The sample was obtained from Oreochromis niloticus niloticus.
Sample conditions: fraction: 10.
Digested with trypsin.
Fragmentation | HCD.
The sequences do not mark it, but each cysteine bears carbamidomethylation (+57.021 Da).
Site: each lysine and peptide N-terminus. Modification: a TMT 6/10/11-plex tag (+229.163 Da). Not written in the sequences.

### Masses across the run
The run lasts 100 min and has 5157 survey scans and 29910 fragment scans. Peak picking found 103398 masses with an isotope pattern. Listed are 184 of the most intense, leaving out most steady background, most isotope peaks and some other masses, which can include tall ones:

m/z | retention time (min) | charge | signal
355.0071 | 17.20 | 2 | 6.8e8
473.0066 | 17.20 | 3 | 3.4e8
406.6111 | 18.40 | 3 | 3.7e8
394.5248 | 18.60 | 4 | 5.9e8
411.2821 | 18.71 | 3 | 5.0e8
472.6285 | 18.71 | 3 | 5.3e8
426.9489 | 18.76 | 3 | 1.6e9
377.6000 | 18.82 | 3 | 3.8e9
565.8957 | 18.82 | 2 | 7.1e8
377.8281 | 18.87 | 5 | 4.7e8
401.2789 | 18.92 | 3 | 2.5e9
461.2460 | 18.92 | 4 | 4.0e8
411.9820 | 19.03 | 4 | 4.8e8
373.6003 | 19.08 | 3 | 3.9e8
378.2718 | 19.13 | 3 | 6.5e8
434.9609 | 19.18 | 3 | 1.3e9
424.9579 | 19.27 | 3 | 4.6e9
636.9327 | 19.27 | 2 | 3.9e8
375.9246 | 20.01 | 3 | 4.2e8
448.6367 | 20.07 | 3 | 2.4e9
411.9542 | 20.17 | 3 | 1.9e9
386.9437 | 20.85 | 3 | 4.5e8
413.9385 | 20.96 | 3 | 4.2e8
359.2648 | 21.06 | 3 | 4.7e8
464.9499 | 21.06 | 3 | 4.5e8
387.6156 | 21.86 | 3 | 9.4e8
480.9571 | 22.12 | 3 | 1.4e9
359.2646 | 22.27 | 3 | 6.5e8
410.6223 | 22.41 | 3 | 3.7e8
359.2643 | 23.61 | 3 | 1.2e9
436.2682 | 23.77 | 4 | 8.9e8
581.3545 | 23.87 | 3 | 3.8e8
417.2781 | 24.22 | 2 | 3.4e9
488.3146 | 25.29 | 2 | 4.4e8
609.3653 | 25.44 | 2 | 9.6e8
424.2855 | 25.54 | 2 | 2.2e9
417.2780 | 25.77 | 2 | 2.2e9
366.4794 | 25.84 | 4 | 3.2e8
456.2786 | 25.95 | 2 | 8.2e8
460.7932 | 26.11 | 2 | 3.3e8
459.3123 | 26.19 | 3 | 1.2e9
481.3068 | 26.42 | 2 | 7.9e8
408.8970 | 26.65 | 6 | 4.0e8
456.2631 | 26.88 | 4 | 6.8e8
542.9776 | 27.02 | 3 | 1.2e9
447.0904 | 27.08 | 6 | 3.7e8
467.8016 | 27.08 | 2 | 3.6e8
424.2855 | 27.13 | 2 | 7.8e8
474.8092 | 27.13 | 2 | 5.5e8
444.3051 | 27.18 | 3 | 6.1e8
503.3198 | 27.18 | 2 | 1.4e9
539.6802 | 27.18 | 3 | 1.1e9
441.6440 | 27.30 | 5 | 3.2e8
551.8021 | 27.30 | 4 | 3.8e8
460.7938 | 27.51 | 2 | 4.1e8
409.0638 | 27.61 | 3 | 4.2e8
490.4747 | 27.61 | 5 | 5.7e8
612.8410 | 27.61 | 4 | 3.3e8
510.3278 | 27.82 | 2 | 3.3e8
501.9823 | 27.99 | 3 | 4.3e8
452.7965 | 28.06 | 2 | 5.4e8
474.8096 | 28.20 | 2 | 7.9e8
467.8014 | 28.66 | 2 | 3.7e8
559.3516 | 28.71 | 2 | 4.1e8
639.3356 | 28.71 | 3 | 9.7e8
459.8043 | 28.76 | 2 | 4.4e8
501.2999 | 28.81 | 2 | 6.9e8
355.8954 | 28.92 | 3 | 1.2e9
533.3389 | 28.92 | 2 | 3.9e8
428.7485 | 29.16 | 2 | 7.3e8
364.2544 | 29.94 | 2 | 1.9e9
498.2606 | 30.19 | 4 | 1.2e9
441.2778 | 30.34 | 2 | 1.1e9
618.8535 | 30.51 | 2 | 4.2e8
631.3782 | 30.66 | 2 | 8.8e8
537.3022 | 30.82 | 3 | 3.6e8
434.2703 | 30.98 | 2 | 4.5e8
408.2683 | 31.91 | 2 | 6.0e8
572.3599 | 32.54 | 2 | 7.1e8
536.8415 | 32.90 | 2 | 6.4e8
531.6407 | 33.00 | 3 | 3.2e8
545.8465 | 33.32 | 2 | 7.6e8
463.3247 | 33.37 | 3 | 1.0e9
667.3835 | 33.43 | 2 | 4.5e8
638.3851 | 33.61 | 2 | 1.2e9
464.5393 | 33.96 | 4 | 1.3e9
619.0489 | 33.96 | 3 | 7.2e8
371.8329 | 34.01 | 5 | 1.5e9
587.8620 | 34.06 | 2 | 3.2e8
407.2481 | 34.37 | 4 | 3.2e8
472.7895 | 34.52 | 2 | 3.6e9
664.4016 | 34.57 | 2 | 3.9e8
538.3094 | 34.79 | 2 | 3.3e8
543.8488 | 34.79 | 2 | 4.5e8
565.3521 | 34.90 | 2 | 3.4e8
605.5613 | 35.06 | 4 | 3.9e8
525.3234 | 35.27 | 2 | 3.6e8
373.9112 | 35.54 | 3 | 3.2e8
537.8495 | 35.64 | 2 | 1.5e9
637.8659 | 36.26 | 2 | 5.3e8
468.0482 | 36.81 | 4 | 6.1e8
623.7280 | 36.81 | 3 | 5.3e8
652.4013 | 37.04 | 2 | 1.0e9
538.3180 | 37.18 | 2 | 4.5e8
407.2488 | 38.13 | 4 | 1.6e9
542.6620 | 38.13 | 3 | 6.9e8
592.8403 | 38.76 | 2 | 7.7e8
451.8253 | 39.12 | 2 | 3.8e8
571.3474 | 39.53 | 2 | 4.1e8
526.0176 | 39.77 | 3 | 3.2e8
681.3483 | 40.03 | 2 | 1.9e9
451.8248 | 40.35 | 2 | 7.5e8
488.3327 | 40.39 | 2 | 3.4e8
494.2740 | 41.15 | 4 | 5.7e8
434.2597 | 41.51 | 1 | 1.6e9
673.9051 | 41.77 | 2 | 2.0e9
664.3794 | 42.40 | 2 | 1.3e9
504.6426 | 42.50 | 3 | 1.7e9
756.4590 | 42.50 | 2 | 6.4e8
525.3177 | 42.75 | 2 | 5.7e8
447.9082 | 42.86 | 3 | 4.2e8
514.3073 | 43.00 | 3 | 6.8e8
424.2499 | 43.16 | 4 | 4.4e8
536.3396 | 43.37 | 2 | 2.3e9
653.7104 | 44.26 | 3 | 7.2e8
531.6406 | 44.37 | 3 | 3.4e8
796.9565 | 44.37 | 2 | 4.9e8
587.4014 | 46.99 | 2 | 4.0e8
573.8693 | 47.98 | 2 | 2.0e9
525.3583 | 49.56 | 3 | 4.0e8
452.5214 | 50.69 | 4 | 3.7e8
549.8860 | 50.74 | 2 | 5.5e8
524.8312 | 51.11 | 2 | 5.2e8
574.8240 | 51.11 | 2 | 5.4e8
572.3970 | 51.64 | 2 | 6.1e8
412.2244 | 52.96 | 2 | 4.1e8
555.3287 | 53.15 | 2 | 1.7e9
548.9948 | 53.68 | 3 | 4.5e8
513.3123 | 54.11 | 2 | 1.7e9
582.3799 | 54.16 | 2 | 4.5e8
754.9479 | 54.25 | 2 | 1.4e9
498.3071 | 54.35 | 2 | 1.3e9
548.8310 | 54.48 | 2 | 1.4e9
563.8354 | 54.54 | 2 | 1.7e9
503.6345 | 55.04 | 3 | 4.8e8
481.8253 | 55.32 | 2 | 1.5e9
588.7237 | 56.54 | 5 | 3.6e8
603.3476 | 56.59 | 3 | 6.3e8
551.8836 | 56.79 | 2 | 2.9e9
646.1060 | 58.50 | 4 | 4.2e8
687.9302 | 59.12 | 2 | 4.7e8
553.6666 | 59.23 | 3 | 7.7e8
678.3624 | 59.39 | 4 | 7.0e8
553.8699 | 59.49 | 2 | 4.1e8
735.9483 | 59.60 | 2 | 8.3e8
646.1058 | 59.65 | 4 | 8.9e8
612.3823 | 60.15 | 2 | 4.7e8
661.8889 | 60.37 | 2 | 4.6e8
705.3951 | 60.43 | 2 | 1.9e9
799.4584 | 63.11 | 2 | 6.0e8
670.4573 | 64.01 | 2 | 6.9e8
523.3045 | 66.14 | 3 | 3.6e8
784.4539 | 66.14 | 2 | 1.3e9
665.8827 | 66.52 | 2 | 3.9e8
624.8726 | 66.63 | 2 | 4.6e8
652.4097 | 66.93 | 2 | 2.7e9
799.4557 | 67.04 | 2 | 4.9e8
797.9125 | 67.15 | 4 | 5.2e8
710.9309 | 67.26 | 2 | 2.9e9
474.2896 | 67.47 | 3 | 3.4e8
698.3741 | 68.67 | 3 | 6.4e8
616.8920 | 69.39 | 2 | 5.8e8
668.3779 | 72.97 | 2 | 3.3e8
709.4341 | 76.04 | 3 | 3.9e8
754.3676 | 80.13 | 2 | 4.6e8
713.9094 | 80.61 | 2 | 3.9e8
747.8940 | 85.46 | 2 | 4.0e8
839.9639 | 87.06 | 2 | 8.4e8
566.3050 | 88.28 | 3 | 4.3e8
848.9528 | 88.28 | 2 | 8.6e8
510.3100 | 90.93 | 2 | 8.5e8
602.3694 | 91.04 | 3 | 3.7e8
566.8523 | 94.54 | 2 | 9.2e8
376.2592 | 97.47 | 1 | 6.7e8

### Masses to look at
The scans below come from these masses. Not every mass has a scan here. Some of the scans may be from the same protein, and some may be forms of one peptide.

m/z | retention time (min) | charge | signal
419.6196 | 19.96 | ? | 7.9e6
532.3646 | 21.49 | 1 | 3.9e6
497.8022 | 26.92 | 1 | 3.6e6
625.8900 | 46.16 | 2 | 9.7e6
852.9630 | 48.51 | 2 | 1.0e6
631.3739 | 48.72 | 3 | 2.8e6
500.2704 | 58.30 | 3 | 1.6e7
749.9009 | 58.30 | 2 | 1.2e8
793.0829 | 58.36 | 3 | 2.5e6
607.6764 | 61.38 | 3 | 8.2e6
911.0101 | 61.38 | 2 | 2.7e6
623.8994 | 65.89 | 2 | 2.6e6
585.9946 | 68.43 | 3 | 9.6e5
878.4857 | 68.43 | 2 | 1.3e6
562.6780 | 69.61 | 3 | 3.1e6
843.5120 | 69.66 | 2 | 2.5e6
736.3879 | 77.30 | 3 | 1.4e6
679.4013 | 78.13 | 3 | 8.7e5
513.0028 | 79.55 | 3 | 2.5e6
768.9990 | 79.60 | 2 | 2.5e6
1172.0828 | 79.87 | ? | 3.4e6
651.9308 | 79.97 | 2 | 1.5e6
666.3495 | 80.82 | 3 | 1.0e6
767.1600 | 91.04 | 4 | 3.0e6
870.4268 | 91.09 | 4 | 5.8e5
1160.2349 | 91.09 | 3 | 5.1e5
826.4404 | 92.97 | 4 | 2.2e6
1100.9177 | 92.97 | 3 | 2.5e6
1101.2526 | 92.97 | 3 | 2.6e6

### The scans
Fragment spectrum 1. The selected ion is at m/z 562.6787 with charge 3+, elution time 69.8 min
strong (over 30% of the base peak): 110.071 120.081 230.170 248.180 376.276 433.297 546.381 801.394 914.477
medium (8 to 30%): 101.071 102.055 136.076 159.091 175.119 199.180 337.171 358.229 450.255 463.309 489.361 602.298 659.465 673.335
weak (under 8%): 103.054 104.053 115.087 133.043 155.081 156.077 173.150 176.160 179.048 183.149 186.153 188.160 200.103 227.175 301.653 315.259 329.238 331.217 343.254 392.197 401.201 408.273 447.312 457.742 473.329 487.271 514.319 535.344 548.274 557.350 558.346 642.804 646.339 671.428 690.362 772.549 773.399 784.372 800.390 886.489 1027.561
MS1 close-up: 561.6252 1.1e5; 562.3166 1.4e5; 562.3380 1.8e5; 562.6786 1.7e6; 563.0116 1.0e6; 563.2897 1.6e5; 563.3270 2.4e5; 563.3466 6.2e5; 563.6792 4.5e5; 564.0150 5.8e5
Candidate: QEDAQLILLGK - 99%
From: Electron transfer flavoprotein subunit beta (ETFB, A0A669ER09)
Interpreted peaks:
433.297: y2
801.394: b5
230.170: cleaved tag
376.276: y1
546.381: y3
914.477: b6
602.298: b3
659.465: y4
673.335: b4
101.071: Q immonium
199.180: LI-CO internal
102.055: E immonium
358.229: b1
773.399: a5
1027.561: b7
772.549: y5
784.372: b5-NH3
227.175: LI internal
487.271: b2
200.103: AQ internal

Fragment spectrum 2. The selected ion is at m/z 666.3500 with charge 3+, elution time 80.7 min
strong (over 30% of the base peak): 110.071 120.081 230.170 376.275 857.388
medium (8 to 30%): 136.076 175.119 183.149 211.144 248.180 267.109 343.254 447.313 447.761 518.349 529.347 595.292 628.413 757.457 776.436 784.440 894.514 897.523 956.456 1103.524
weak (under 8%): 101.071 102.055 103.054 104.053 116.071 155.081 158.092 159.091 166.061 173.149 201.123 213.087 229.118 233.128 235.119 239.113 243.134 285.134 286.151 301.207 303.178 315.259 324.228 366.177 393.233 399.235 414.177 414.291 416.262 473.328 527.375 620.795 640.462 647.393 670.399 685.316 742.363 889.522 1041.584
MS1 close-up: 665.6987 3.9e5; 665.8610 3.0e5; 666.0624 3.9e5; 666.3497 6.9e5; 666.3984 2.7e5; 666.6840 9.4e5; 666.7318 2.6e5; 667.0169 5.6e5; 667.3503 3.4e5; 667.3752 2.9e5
Candidate: YSDFDVFHEVLLQR - 99%
From: Sorting nexin 8a (SNX8, A0A669CUF6)
Interpreted peaks:
110.071: H immonium
120.081: F immonium
230.170: cleaved tag
857.388: b5
757.457: y6
136.076: Y immonium
175.119: y1
628.413: y5
595.292: b3
956.456: b6
894.514: y7
1103.524: b7
529.347: y4
267.109: HE internal
447.761: y7^2
685.316: b9^2
285.134: FH internal
393.233: b1
102.055: E immonium
101.071: Q immonium
416.262: y3
742.363: b4
1041.584: y8
158.092: y1-NH3
286.151: y2-NH3
366.177: HEV internal
239.113: HE-CO internal
201.123: EV-CO internal
303.178: y2
229.118: EV internal
399.235: y3-NH3
620.795: b8^2
414.177: FHE internal

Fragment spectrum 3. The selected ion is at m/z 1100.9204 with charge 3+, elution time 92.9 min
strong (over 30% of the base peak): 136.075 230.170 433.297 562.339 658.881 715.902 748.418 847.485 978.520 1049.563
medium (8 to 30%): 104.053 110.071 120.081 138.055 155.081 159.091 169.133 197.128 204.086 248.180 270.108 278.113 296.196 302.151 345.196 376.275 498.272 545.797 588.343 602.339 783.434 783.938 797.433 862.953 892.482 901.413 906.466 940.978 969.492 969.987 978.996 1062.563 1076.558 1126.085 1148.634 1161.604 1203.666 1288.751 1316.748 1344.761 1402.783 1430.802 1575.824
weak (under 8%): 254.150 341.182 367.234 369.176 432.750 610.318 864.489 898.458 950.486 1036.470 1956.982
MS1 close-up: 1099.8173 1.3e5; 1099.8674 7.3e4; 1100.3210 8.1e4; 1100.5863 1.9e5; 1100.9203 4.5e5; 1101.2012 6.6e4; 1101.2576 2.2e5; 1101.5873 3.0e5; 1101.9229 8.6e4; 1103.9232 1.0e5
Candidate: DRPFFPTLINYMSSGPVVAMVWEGK at M+1 - 99%
From: Nucleoside diphosphate kinase (LOC100696772, A0A669C4A3)
Interpreted peaks:
748.418: y4
433.297: y2
715.902: b10^2
978.520: y6
1049.563: y7
562.339: y3
230.170: cleaved tag
847.485: y5
136.075: Y immonium
658.881: b9^2
169.133: PV-CO internal
376.275: y1
797.433: b11^2
197.128: PV internal
120.081: F immonium
602.339: b8^2
1076.558: b17^2
1148.634: y8
969.987: b15-NH3^2
345.196: b1
862.953: b12^2
155.081: GP internal
906.466: b13^2
969.492: b15-H2O^2
1316.748: b9
545.797: b7^2
1126.085: b18^2
1430.802: b10
296.196: PVV internal
892.482: b5
1161.604: b19^2
1344.761: y10
104.053: M immonium
1203.666: b8
940.978: b14-H2O^2
159.091: W immonium
1288.751: a9
498.272: PVVAM internal
302.151: VAM internal
1575.824: y13
278.113: NY internal
864.489: a5
341.182: SGPV internal
367.234: PVVA internal
254.150: GPV internal

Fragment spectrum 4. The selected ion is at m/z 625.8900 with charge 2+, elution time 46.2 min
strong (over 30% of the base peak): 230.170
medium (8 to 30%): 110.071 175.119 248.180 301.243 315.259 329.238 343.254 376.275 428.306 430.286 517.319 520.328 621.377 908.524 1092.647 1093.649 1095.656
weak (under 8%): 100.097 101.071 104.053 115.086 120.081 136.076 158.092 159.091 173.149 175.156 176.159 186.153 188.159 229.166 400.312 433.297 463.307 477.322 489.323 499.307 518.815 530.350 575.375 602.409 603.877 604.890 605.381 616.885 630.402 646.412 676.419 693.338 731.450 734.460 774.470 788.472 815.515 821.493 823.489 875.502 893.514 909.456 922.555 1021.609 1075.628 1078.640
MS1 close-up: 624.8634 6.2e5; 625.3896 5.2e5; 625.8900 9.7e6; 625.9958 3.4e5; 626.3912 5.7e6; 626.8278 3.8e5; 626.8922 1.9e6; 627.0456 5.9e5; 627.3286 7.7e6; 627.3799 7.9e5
Candidate: ISSLTGSK - 99%
From: Prohibitin (PHB2, I3JLJ6)
Interpreted peaks:
230.170: cleaved tag
908.524: y7
376.275: y1
343.254: b1
315.259: a1
621.377: y4
520.328: y3
430.286: b2
517.319: b3
630.402: b4
821.493: y6
734.460: y5
731.450: b5
616.885: precursor-H2O^2
463.307: y2
602.409: a4
875.502: b7
788.472: b6
489.323: a3
499.307: b3-H2O
Further peaks fit a co-eluting peptide: VVFAQTK (2+), giving b2 428.306, y2 477.322, b3 575.375, y3 605.381, b4 646.412, y4 676.419, b5 774.470, y5 823.489, y6 922.555

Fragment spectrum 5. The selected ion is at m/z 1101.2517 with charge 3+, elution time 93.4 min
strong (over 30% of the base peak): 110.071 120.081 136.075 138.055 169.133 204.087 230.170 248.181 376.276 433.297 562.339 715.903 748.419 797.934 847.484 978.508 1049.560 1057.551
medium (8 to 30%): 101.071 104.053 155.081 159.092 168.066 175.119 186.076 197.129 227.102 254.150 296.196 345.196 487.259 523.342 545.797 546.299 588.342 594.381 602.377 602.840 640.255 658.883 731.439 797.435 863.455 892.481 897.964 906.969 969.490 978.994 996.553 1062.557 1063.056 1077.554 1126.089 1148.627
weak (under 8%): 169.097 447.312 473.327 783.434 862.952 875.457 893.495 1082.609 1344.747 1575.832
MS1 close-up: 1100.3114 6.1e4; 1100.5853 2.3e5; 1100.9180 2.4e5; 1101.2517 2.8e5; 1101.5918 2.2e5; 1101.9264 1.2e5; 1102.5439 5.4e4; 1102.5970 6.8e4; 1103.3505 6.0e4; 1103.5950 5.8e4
Candidate: DRPFFPTLINYMSSGPVVAMVWEGK at M+2 - 99%
From: Nucleoside diphosphate kinase (LOC100696772, A0A669C4A3)
Interpreted peaks:
230.170: cleaved tag
715.903: b10^2
748.419: y4
433.297: y2
376.276: y1
120.081: F immonium
136.075: Y immonium
1049.560: y7
978.508: b15^2
562.339: y3
847.484: y5
169.133: PV-CO internal
797.934: b11^2+i
797.435: b11^2
658.883: b9^2
1148.627: y8
345.196: b1
159.092: W immonium
1126.089: b18^2
546.299: b7^2+i
897.964: b13-NH3^2
296.196: PVV internal
155.081: GP internal
892.481: b5
197.129: PV internal
969.490: b15-H2O^2
545.797: b7^2
104.053: M immonium
254.150: GPV internal
863.455: b12^2+i
862.952: b12^2
875.457: b5-NH3
1575.832: y13
1344.747: y10

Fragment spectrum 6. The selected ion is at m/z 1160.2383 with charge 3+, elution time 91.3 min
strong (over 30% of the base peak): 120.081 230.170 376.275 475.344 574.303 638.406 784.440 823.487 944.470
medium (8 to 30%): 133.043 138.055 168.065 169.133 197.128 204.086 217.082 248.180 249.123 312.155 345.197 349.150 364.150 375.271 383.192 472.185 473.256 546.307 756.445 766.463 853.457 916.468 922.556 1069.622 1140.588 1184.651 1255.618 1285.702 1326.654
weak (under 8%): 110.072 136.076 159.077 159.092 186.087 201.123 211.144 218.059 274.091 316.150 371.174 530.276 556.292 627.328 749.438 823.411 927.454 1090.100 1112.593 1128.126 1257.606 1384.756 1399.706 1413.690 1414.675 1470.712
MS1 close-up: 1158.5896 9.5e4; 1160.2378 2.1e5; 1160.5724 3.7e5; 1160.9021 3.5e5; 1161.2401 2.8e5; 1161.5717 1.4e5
Candidate: DQTPICPVDASGCFTSEVTDFVGQYVK - 99%
From: Isoleucine--tRNA ligase, cytoplasmic (IARS1, A0A669CFU0)
Interpreted peaks:
376.275: y1
823.487: y5
944.470: b6
784.440: b5
574.303: b3
638.406: y3
475.344: y2
120.081: F immonium
230.170: cleaved tag
312.155: PVD internal
1285.702: y9
922.556: y6
1255.618: b9
473.256: b2
133.043: C(cam) immonium
1140.588: b8
1184.651: y8
1326.654: b10
169.133: PV-CO internal
1069.622: y7
756.445: a5
197.128: PV internal
916.468: y14-NH3^2
345.197: b1
217.082: SE internal
766.463: y4
546.307: a3
383.192: PVDA internal
472.185: CPVD internal
364.150: TDF internal
349.150: GQY internal
249.123: FT internal
1384.756: y10
1413.690: b11
749.438: y4-NH3
1112.593: a8
186.087: GQ internal
316.150: SEV internal
136.076: Y immonium
1470.712: b12
159.077: AS internal
201.123: VT internal
556.292: b3-H2O
211.144: PI internal
218.059: GC internal
371.174: PIC internal

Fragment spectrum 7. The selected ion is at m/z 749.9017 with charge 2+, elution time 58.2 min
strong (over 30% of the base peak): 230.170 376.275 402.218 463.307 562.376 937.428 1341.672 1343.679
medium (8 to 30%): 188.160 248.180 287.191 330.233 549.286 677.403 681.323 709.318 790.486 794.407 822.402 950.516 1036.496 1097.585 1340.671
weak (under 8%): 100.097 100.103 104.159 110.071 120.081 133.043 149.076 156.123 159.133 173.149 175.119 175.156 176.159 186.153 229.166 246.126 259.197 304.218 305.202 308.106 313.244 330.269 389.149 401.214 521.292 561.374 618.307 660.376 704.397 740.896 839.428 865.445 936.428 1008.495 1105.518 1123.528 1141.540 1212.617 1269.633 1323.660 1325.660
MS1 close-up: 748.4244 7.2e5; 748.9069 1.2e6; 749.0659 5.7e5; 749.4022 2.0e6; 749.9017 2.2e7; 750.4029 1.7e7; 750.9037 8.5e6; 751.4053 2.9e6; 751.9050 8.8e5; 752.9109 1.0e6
Candidate: GDFCIDVSK - 99%
From: Nucleoside diphosphate kinase (LOC100696772, A0A669C4A3)
Interpreted peaks:
230.170: cleaved tag
937.428: b6
402.218: b2
562.376: y3
463.307: y2
376.275: y1
709.318: b4
677.403: y4
1036.496: b7
1097.585: y7
681.323: a4
549.286: b3
822.402: b5
287.191: b1
790.486: y5
794.407: a5
950.516: y6
740.896: precursor-H2O^2
521.292: a3
1123.528: b8
120.081: F immonium
259.197: a1
389.149: CID internal
133.043: C(cam) immonium
308.106: FC internal
1008.495: a7
1212.617: y8
1105.518: b8-H2O
660.376: y4-NH3

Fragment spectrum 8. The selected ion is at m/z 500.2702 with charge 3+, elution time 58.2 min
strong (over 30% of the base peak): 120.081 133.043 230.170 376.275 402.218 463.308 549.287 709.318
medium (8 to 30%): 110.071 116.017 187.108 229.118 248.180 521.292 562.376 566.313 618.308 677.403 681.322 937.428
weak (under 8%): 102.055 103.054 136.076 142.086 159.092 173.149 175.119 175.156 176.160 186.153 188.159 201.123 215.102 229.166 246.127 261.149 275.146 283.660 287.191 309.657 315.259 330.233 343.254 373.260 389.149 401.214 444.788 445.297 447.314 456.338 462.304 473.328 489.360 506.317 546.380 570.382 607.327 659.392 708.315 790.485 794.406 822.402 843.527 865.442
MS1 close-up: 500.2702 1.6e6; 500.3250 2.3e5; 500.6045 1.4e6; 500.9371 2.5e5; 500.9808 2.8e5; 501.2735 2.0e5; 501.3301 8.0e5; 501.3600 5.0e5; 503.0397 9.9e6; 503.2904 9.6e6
Same neutral mass as scan 7, at another charge and at about the same time. Recurring here: scan 7's b4, b5, b6, y1, y2, y3, y4 and y5.
Candidate: GDFCIDVSK - 99%
From: Nucleoside diphosphate kinase (LOC100696772, A0A669C4A3)
Interpreted peaks:
463.308: y2
402.218: b2
120.081: F immonium
230.170: cleaved tag
709.318: b4
376.275: y1
549.287: b3
133.043: C(cam) immonium
677.403: y4
562.376: y3
681.322: a4
937.428: b6
187.108: VS internal
521.292: a3
229.118: ID internal
287.191: b1
794.406: a5
659.392: y4-H2O
790.485: y5
822.402: b5
215.102: DV internal
201.123: ID-CO internal
445.297: y2-H2O
389.149: CID internal

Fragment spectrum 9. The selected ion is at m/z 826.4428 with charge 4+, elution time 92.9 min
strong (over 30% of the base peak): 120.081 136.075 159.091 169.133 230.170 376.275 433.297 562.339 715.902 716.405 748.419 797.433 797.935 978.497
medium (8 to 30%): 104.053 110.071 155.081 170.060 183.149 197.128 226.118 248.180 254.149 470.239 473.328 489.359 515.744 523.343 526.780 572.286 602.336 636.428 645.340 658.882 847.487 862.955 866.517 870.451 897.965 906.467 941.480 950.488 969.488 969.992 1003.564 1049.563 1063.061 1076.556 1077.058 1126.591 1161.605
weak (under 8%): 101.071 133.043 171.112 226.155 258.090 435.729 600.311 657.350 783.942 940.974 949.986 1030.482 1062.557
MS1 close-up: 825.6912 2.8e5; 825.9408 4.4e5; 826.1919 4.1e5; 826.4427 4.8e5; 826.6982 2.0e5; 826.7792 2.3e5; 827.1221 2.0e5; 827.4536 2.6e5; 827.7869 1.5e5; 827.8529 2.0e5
Candidate: DRPFFPTLINYMSSGPVVAMVWEGK at M+3 - 99%
From: Nucleoside diphosphate kinase (LOC100696772, A0A669C4A3)
Interpreted peaks:
433.297: y2
748.419: y4
562.339: y3
376.275: y1
230.170: cleaved tag
716.405: b10^2+i
715.902: b10^2
797.935: b11^2+i
136.075: Y immonium
169.133: PV-CO internal
978.497: b15^2
797.433: b11^2
159.091: W immonium
120.081: F immonium
104.053: M immonium
862.955: b12^2
969.992: b15-NH3^2
1077.058: b17^2+i
847.487: y5
658.882: b9^2
906.467: b13^2
1076.556: b17^2
969.488: b15-H2O^2
602.336: b8^2
941.480: b14-NH3^2
197.128: PV internal
155.081: GP internal
254.149: GPV internal
950.488: b14^2+i
897.965: b13-NH3^2
1049.563: y7
1161.605: b19^2
940.974: b14-H2O^2
171.112: VA internal
949.986: b14^2

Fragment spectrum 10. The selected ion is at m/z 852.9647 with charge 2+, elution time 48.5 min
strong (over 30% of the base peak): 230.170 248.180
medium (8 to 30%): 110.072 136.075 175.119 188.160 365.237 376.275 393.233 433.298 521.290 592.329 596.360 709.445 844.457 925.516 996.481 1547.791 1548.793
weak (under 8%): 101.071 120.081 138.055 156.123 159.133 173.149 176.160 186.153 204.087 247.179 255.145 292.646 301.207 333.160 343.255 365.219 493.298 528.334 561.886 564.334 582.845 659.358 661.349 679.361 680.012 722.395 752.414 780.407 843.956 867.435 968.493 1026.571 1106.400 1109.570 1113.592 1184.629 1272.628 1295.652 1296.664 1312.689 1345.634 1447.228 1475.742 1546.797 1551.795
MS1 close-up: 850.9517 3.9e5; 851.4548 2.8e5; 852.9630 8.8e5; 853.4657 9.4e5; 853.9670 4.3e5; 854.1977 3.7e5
Candidate: YQASTSELYGK - 99%
From: GDP-mannose 4,6 dehydratase (GMDS, A0A669F161)
Interpreted peaks:
230.170: cleaved tag
433.298: y2
521.290: b2
393.233: b1
376.275: y1
596.360: y3
136.075: Y immonium
592.329: b3
365.237: a1
996.481: b7
709.445: y4
844.457: precursor-NH3^2
925.516: y6
1113.592: y8
1272.628: b9
1312.689: y10
843.956: precursor-H2O^2
679.361: b4
1109.570: b8
493.298: a2
1184.629: y9
564.334: a3
968.493: a7
867.435: b6
1026.571: y7
780.407: b5
752.414: a5
1296.664: y10-NH3+i
1295.652: y10-NH3
101.071: Q immonium
661.349: b4-H2O

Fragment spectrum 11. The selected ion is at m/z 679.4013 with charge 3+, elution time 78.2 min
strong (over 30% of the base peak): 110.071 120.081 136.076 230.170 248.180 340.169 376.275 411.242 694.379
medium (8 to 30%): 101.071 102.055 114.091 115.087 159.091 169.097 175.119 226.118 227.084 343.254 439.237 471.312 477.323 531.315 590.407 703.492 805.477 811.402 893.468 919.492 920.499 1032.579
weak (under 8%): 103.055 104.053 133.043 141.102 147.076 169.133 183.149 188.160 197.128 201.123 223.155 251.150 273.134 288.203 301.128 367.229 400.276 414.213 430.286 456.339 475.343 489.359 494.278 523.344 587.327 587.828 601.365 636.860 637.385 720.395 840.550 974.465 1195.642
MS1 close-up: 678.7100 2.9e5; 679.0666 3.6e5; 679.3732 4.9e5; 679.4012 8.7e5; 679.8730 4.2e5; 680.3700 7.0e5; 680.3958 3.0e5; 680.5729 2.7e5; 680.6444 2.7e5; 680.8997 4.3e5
Candidate: GLMYPQIYHILTK at M+1 - 99%
From: Family with sequence similarity 120 member C (FAM120C, A0A669B0P6)
Interpreted peaks:
110.071: H immonium
136.076: Y immonium
230.170: cleaved tag
376.275: y1
694.379: b4
590.407: y3
920.499: b6+i
477.323: y2
919.492: b6
703.492: y4
531.315: b3
101.071: Q immonium
1032.579: b7
1195.642: b8
104.053: M immonium
840.550: y5
400.276: b2
414.213: IYH internal

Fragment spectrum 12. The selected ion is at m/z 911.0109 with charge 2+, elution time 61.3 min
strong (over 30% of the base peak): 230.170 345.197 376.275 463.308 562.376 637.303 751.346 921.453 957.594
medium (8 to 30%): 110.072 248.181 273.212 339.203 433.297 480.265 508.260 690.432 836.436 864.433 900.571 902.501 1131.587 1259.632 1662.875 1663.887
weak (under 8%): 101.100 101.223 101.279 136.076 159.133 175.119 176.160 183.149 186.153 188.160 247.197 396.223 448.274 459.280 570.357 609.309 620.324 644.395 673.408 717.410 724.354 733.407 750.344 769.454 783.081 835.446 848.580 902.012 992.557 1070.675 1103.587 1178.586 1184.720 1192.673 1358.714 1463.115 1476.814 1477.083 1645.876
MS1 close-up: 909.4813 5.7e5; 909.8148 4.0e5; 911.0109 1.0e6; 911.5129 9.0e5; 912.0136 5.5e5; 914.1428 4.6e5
Candidate: DYENLGPLQVSK - 99%
From: Electron transfer flavoprotein subunit beta (ETFB, A0A669ER09)
Interpreted peaks:
230.170: cleaved tag
751.346: b4
345.197: b1
463.308: y2
376.275: y1
637.303: b3
957.594: y7
921.453: b6
562.376: y3
864.433: b5
900.571: y6
902.501: precursor-NH3^2
508.260: b2
836.436: a5
690.432: y4
480.265: a2
339.203: PLQ internal
1131.587: b8
902.012: precursor-H2O^2
609.309: a3
673.408: y4-NH3
1070.675: y8
136.076: Y immonium
1184.720: y9
1358.714: b10
1476.814: y11
1103.587: a8
396.223: GPLQ internal

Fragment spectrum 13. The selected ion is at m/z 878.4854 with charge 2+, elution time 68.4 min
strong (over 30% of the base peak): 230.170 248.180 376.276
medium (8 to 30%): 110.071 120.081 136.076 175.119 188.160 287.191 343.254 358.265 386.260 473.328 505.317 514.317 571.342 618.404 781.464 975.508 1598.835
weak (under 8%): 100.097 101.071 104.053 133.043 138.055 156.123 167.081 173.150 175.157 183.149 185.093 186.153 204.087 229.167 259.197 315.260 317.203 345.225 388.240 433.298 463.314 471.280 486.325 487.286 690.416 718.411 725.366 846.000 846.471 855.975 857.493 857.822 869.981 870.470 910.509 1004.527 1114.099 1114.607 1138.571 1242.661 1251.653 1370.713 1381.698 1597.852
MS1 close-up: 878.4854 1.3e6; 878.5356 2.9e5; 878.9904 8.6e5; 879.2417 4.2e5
Candidate: GVQGFQEYLEK - 99%
From: Family with sequence similarity 120 member C (FAM120C, A0A669B0P6)
Interpreted peaks:
230.170: cleaved tag
376.276: y1
287.191: b1
120.081: F immonium
514.317: b3
136.076: Y immonium
386.260: b2
358.265: a2
781.464: y4
975.508: b7
571.342: b4
505.317: y2
618.404: y3
718.411: b5
690.416: a5
101.071: Q immonium
846.471: b6
1138.571: b8
1242.661: y8
486.325: a3
869.981: precursor-NH3^2
910.509: y5
1251.653: b9
259.197: a1
1370.713: y9

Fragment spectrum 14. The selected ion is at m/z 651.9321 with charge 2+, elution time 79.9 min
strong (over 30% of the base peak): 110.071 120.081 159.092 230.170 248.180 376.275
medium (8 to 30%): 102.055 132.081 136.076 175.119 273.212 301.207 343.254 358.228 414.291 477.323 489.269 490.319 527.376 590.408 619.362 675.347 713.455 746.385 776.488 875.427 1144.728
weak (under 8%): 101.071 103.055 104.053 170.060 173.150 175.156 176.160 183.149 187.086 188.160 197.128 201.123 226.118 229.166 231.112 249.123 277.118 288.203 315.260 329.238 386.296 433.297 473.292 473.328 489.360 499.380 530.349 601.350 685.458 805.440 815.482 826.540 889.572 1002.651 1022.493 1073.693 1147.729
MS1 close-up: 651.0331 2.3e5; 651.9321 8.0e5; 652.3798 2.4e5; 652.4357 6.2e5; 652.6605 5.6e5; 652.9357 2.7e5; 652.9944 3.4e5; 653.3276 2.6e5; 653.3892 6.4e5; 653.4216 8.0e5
Candidate: ALLWLTK - 99%
From: Regulator of microtubule dynamics protein 1 (RMDN1, A0A669C1K6)
Interpreted peaks:
230.170: cleaved tag
159.092: W immonium
376.275: y1
414.291: b2
301.207: b1
527.376: b3
776.488: y4
477.323: y2
590.408: y3
273.212: a1
713.455: b4
889.572: y5
386.296: a2
826.540: b5
499.380: a3
685.458: a4
1002.651: y6

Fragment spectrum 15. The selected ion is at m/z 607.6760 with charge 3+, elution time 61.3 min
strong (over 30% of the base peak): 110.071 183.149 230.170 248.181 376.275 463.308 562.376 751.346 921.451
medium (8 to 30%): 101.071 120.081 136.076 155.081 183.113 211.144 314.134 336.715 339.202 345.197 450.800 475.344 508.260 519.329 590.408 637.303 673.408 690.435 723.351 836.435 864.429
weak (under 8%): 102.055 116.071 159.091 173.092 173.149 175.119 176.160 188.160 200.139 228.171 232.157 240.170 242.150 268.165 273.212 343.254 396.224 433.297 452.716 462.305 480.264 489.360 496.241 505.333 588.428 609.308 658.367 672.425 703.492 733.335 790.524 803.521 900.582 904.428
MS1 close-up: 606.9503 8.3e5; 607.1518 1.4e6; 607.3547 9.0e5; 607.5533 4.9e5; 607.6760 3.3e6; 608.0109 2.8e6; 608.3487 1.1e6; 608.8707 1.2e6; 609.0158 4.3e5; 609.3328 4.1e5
Same neutral mass as scan 12, in a different charge state and at about the same time. Shared peaks include that scan's b3, b4, b5, b6, y1, y2, y3 and y4.
Candidate: DYENLGPLQVSK - 99%
From: Electron transfer flavoprotein subunit beta (ETFB, A0A669ER09)
Interpreted peaks:
463.308: y2
751.346: b4
921.451: b6
376.275: y1
230.170: cleaved tag
562.376: y3
183.149: PL-CO internal
690.435: y4
637.303: b3
155.081: GP internal
864.429: b5
339.202: PLQ internal
101.071: Q immonium
211.144: PL internal
673.408: y4-NH3
345.197: b1
508.260: b2
836.435: a5
136.076: Y immonium
723.351: a4
336.715: y4-H2O^2
102.055: E immonium
904.428: b6-NH3
268.165: LGP internal
803.521: y5
609.308: a3
242.150: LQ internal
672.425: y4-H2O
480.264: a2
733.335: b4-H2O
232.157: y2^2
396.224: GPLQ internal

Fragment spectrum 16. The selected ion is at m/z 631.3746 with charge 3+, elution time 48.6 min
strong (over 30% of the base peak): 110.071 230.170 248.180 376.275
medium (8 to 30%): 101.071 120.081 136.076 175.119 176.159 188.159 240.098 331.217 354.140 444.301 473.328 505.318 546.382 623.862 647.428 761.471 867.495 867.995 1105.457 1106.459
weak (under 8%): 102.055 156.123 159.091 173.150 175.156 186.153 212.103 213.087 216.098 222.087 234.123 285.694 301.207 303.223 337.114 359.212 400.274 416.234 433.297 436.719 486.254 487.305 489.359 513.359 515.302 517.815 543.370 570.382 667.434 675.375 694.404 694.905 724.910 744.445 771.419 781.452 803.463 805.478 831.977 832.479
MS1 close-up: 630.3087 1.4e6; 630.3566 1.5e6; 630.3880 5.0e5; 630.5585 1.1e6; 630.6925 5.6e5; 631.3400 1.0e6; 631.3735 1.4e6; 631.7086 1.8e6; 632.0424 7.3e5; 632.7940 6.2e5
Candidate: TIVWEGKDEK - 99%
From: GDP-mannose 4,6 dehydratase (GMDS, A0A669F161)
Interpreted peaks:
230.170: cleaved tag
376.275: y1
331.217: b1
444.301: b2
505.318: y2
675.375: y7^2
724.910: y8^2
543.370: b3
303.223: a1
159.091: W immonium
517.815: y5^2
694.905: b8^2+i
487.305: y2-H2O
102.055: E immonium
781.452: y9^2
694.404: b8^2

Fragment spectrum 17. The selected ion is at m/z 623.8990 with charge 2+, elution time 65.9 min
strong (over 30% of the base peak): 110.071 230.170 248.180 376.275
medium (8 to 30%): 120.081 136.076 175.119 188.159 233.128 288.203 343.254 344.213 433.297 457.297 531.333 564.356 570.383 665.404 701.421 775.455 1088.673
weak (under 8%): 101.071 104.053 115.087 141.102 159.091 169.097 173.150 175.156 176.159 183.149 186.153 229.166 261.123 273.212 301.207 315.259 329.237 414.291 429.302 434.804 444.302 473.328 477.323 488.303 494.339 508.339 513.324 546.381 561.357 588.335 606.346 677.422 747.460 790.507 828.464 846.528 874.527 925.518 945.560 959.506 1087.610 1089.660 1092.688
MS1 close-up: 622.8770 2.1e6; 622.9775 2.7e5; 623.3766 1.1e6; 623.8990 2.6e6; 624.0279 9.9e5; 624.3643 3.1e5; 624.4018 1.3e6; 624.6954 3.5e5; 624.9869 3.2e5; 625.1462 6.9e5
Candidate: NLLMLGK - 99%
From: Regulator of microtubule dynamics protein 1 (RMDN1, A0A669C1K6)
Interpreted peaks:
230.170: cleaved tag
376.275: y1
344.213: b1
433.297: y2
457.297: b2
570.383: b3
701.421: b4
677.422: y4
546.381: y3
429.302: a2
104.053: M immonium
790.507: y5

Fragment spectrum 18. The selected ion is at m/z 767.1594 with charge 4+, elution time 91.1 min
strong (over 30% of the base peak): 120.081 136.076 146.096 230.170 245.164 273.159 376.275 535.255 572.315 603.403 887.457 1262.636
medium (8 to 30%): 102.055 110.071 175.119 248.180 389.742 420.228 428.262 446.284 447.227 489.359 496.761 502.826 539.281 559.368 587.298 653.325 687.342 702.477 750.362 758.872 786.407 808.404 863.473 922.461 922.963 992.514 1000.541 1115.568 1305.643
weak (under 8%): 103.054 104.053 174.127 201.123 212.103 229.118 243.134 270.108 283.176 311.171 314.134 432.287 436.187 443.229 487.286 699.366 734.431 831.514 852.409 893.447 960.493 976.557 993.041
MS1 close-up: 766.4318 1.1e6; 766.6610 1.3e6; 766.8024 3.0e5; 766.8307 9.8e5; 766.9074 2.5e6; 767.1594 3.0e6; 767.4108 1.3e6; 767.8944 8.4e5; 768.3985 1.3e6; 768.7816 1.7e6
Candidate: AWPDHGVPTDPGGVLDFLEEVNLK at M+2 - 99%
From: Tyrosine-protein phosphatase non-receptor type (PTPN11, A0A669EEA1)
Interpreted peaks:
120.081: F immonium
376.275: y1
603.403: y3
230.170: cleaved tag
758.872: b13^2
922.963: b16^2+i
992.514: b7
653.325: b10^2
489.359: y2
922.461: b16^2
447.227: b6^2
808.404: b14^2
539.281: PGGVLD internal
110.071: H immonium
496.761: b7^2
1305.643: b10
702.477: y4
102.055: E immonium
487.286: b2
699.366: b4
831.514: y5
270.108: DPG internal
893.447: b6
311.171: PGGV internal
212.103: PGG internal
314.134: PTD internal

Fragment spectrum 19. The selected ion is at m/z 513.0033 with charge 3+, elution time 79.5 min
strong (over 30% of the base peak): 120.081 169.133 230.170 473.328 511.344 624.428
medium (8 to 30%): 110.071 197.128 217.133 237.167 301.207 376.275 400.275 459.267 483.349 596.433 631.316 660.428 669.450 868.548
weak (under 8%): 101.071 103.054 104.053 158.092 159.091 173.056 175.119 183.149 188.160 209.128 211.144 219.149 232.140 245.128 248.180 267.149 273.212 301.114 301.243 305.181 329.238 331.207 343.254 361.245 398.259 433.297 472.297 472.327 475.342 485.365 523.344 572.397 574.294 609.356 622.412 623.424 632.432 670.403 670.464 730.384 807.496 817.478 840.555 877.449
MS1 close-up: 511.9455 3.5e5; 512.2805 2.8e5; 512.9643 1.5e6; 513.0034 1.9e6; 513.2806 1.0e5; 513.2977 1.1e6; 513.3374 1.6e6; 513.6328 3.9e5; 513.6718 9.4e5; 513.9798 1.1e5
Candidate: APLLPFPVPK - 99%
From: Isoleucine--tRNA ligase, cytoplasmic (IARS1, A0A669CFU0)
Interpreted peaks:
473.328: y2
120.081: F immonium
624.428: b4
511.344: b3
230.170: cleaved tag
169.133: PV-CO internal
376.275: y1
301.207: b1
217.133: PF-CO internal
237.167: y2^2
669.450: y4
868.548: b6
197.128: PV internal
596.433: a4
483.349: a3
245.128: PF internal
273.212: a1
398.259: b2
211.144: PL internal
840.555: a6
572.397: y3
183.149: PL-CO internal

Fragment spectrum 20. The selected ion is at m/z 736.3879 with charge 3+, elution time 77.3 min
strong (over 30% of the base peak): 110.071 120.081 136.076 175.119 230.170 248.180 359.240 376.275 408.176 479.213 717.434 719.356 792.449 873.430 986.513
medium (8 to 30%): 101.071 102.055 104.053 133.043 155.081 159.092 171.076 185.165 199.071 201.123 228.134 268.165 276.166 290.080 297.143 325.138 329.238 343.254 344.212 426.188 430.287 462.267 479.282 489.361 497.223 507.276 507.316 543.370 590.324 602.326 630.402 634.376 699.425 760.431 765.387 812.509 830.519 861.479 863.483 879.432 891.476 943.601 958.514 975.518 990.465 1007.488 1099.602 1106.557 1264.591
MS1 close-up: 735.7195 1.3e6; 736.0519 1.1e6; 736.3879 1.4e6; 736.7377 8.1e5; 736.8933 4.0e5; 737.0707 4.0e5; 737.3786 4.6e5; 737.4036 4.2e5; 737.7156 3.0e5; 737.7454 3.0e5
Candidate: NYPDPGLIVQNYGADALR at M+2 - 99%
From: Isoleucine--tRNA ligase, cytoplasmic (IARS1, A0A669CFU0)
Interpreted peaks:
230.170: cleaved tag
873.430: b6
719.356: b4
136.076: Y immonium
175.119: y1
986.513: b7
359.240: y3
507.276: b2
101.071: Q immonium
1007.488: y9
1106.557: y10
602.326: y6
879.432: y8
765.387: y7
958.514: a7
344.212: b1
990.465: y9-NH3
268.165: PGL internal
479.282: a2
1099.602: b8

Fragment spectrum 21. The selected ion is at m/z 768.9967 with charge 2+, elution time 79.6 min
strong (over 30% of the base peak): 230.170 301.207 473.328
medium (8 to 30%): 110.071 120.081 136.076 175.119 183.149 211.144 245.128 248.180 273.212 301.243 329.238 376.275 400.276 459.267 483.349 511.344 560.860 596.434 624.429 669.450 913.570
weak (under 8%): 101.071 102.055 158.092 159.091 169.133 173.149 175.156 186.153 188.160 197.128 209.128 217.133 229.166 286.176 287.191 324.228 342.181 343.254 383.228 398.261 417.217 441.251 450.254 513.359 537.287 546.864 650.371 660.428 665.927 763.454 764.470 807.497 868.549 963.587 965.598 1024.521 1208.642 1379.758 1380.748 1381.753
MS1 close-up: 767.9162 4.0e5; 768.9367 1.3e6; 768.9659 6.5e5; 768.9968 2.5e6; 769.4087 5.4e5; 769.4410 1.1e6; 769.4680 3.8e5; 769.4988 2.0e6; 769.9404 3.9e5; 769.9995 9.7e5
The same neutral mass as scan 19, in a different charge state and at about the same time. Recurring here: scan 19's b1, b2, b3, b4, b6, y1, y2 and y4.
Candidate: APLLPFPVPK - 99%
From: Isoleucine--tRNA ligase, cytoplasmic (IARS1, A0A669CFU0)
Interpreted peaks:
230.170: cleaved tag
473.328: y2
301.207: b1
624.429: b4
669.450: y4
511.344: b3
120.081: F immonium
273.212: a1
913.570: y6
376.275: y1
596.434: a4
483.349: a3
868.549: b6
398.261: b2
965.598: b7
324.228: PLL internal
441.251: PFPV internal
342.181: PFP internal
Further peaks fit a co-eluting peptide: VAIFFVGDQVGR (2+), giving y1 175.119, b2 400.276, y4 459.267, b3 513.359, b4 660.428, b5 807.497, b7 963.587, y9 1024.521, y11 1208.642

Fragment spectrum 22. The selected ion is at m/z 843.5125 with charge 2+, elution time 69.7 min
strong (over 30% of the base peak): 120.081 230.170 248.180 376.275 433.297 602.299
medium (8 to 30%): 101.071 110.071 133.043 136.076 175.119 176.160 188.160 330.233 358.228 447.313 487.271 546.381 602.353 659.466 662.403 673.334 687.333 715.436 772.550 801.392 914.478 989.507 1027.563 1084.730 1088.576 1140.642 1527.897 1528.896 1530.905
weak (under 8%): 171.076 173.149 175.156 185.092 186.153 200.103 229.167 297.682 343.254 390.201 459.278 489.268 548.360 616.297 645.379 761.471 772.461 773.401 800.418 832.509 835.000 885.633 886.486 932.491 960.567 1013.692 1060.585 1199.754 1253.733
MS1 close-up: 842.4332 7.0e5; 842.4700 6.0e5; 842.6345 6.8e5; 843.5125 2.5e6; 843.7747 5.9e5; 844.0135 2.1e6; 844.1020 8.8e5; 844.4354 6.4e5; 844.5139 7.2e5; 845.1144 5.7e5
The same neutral mass as scan 1, at another charge and at about the same time. The peaks in common include scan 1's b5, b6, b7, y1, y2, y3, y4 and y5.
Candidate: QEDAQLILLGK - 99%
From: Electron transfer flavoprotein subunit beta (ETFB, A0A669ER09)
Interpreted peaks:
230.170: cleaved tag
376.275: y1
602.299: b3
433.297: y2
801.392: b5
914.478: b6
659.466: y4
1027.563: b7
546.381: y3
358.228: b1
1140.642: b8
772.550: y5
1084.730: y8
673.334: b4
487.271: b2
101.071: Q immonium
330.233: a1
885.633: y6
835.000: precursor-NH3^2
1253.733: b9
886.486: a6
773.401: a5
200.103: AQ internal
1013.692: y7
1199.754: y9
459.278: a2
Further peaks fit a co-eluting peptide: VCLLGCGVCTGYGAAVNTAK (3+), giving y2 447.313, b2 489.268, y3 548.360, b3 602.353, y4 662.403, b4 715.436, y5 761.471, b5 772.461, y6 832.509, b6 932.491, y8 960.567, b7 989.507, b8 1088.576

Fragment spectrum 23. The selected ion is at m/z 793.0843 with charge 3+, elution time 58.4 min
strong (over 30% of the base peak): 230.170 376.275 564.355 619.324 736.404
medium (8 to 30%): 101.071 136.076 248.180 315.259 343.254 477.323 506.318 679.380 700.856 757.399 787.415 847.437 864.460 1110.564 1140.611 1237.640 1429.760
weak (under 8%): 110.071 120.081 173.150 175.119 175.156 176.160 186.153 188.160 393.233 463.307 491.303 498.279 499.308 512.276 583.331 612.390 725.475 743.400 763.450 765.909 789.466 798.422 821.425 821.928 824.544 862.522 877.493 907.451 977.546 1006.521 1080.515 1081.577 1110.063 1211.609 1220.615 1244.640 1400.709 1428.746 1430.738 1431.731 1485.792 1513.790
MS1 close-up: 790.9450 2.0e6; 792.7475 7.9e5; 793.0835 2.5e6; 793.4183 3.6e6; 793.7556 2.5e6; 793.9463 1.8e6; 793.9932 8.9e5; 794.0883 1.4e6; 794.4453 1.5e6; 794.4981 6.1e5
Candidate: YFRPTEVDYLQGDSTK - 99%
From: GDP-mannose 4,6 dehydratase (GMDS, A0A669F161)
Interpreted peaks:
230.170: cleaved tag
619.324: b8^2
376.275: y1
736.404: y5
564.355: y3
136.076: Y immonium
1237.640: b8
700.856: b9^2
679.380: y4
864.460: y6
847.437: y6-NH3
477.323: y2
101.071: Q immonium
757.399: b10^2
1140.611: y8
787.415: precursor-NH3^3
821.928: b11^2+i
907.451: b13^2
393.233: b1
821.425: b11^2
120.081: F immonium
512.276: b6^2
1400.709: b9
1220.615: b8-NH3
1485.792: a10
977.546: y7
1006.521: b6-NH3
1513.790: b10

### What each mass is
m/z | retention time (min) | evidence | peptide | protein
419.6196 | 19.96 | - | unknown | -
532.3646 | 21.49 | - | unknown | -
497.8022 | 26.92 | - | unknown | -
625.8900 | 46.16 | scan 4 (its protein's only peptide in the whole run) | ISSLTGSK | PHB2 (rests on one peptide)
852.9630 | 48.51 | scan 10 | YQASTSELYGK | GMDS
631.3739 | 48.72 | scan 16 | TIVWEGKDEK | GMDS
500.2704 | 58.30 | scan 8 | GDFCIDVSK | Nucleoside diphosphate kinase (A0A669C4A3)
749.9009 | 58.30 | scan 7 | GDFCIDVSK | Nucleoside diphosphate kinase (A0A669C4A3)
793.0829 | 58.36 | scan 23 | YFRPTEVDYLQGDSTK | GMDS
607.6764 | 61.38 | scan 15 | DYENLGPLQVSK | ETFB
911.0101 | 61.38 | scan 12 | DYENLGPLQVSK | ETFB
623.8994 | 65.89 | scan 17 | NLLMLGK | RMDN1
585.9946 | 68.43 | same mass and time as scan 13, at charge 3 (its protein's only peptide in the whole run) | GVQGFQEYLEK | FAM120C (rests on one peptide)
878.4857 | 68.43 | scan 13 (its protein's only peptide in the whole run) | GVQGFQEYLEK | FAM120C (rests on one peptide)
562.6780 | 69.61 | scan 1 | QEDAQLILLGK | ETFB
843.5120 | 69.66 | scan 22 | QEDAQLILLGK | ETFB
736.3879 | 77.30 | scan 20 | NYPDPGLIVQNYGADALR at M+2 | IARS1
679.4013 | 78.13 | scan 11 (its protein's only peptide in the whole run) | GLMYPQIYHILTK at M+1 | FAM120C (rests on one peptide)
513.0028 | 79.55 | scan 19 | APLLPFPVPK | IARS1
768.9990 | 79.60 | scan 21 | APLLPFPVPK | IARS1
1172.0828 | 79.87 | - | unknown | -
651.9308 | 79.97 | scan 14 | ALLWLTK | RMDN1
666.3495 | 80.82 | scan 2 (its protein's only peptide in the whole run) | YSDFDVFHEVLLQR | SNX8 (rests on one peptide)
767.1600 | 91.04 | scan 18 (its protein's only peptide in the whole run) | AWPDHGVPTDPGGVLDFLEEVNLK at M+2 | PTPN11 (rests on one peptide)
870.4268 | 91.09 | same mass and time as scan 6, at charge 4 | DQTPICPVDASGCFTSEVTDFVGQYVK | IARS1
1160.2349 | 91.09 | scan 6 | DQTPICPVDASGCFTSEVTDFVGQYVK | IARS1
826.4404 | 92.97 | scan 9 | DRPFFPTLINYMSSGPVVAMVWEGK at M+3 | Nucleoside diphosphate kinase (A0A669C4A3)
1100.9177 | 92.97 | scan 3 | DRPFFPTLINYMSSGPVVAMVWEGK at M+1 | Nucleoside diphosphate kinase (A0A669C4A3)
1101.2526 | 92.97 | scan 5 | DRPFFPTLINYMSSGPVVAMVWEGK at M+2 | Nucleoside diphosphate kinase (A0A669C4A3)

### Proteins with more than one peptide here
- Scans 1, 12, 15 and 22: 2 peptides of Electron transfer flavoprotein subunit beta (ETFB, A0A669ER09). These scans cover residues 94-105 and 113-123 of its 277 residues.
- Scans 3, 5, 7, 8 and 9: 2 peptides of Nucleoside diphosphate kinase (LOC100696772, A0A669C4A3). These scans cover residues 58-82 and 107-115 of its 152 residues.
- Scans 6, 19, 20 and 21: 3 peptides of Isoleucine--tRNA ligase, cytoplasmic (IARS1, A0A669CFU0). These scans cover residues 345-371, 607-624 and 1038-1047 of its 1295 residues.
- Scans 10, 16 and 23: 3 peptides of GDP-mannose 4,6 dehydratase (GMDS, A0A669F161). These scans cover residues 157-167, 301-310 and 329-344 of its 378 residues.
- Scans 11 and 13: 2 peptides of Family with sequence similarity 120 member C (FAM120C, A0A669B0P6). These scans cover residues 2-12 and 546-558 of its 1037 residues.
- Scans 14 and 17: 2 peptides of Regulator of microtubule dynamics protein 1 (RMDN1, A0A669C1K6). These scans cover residues 266-272 and 283-289 of its 322 residues.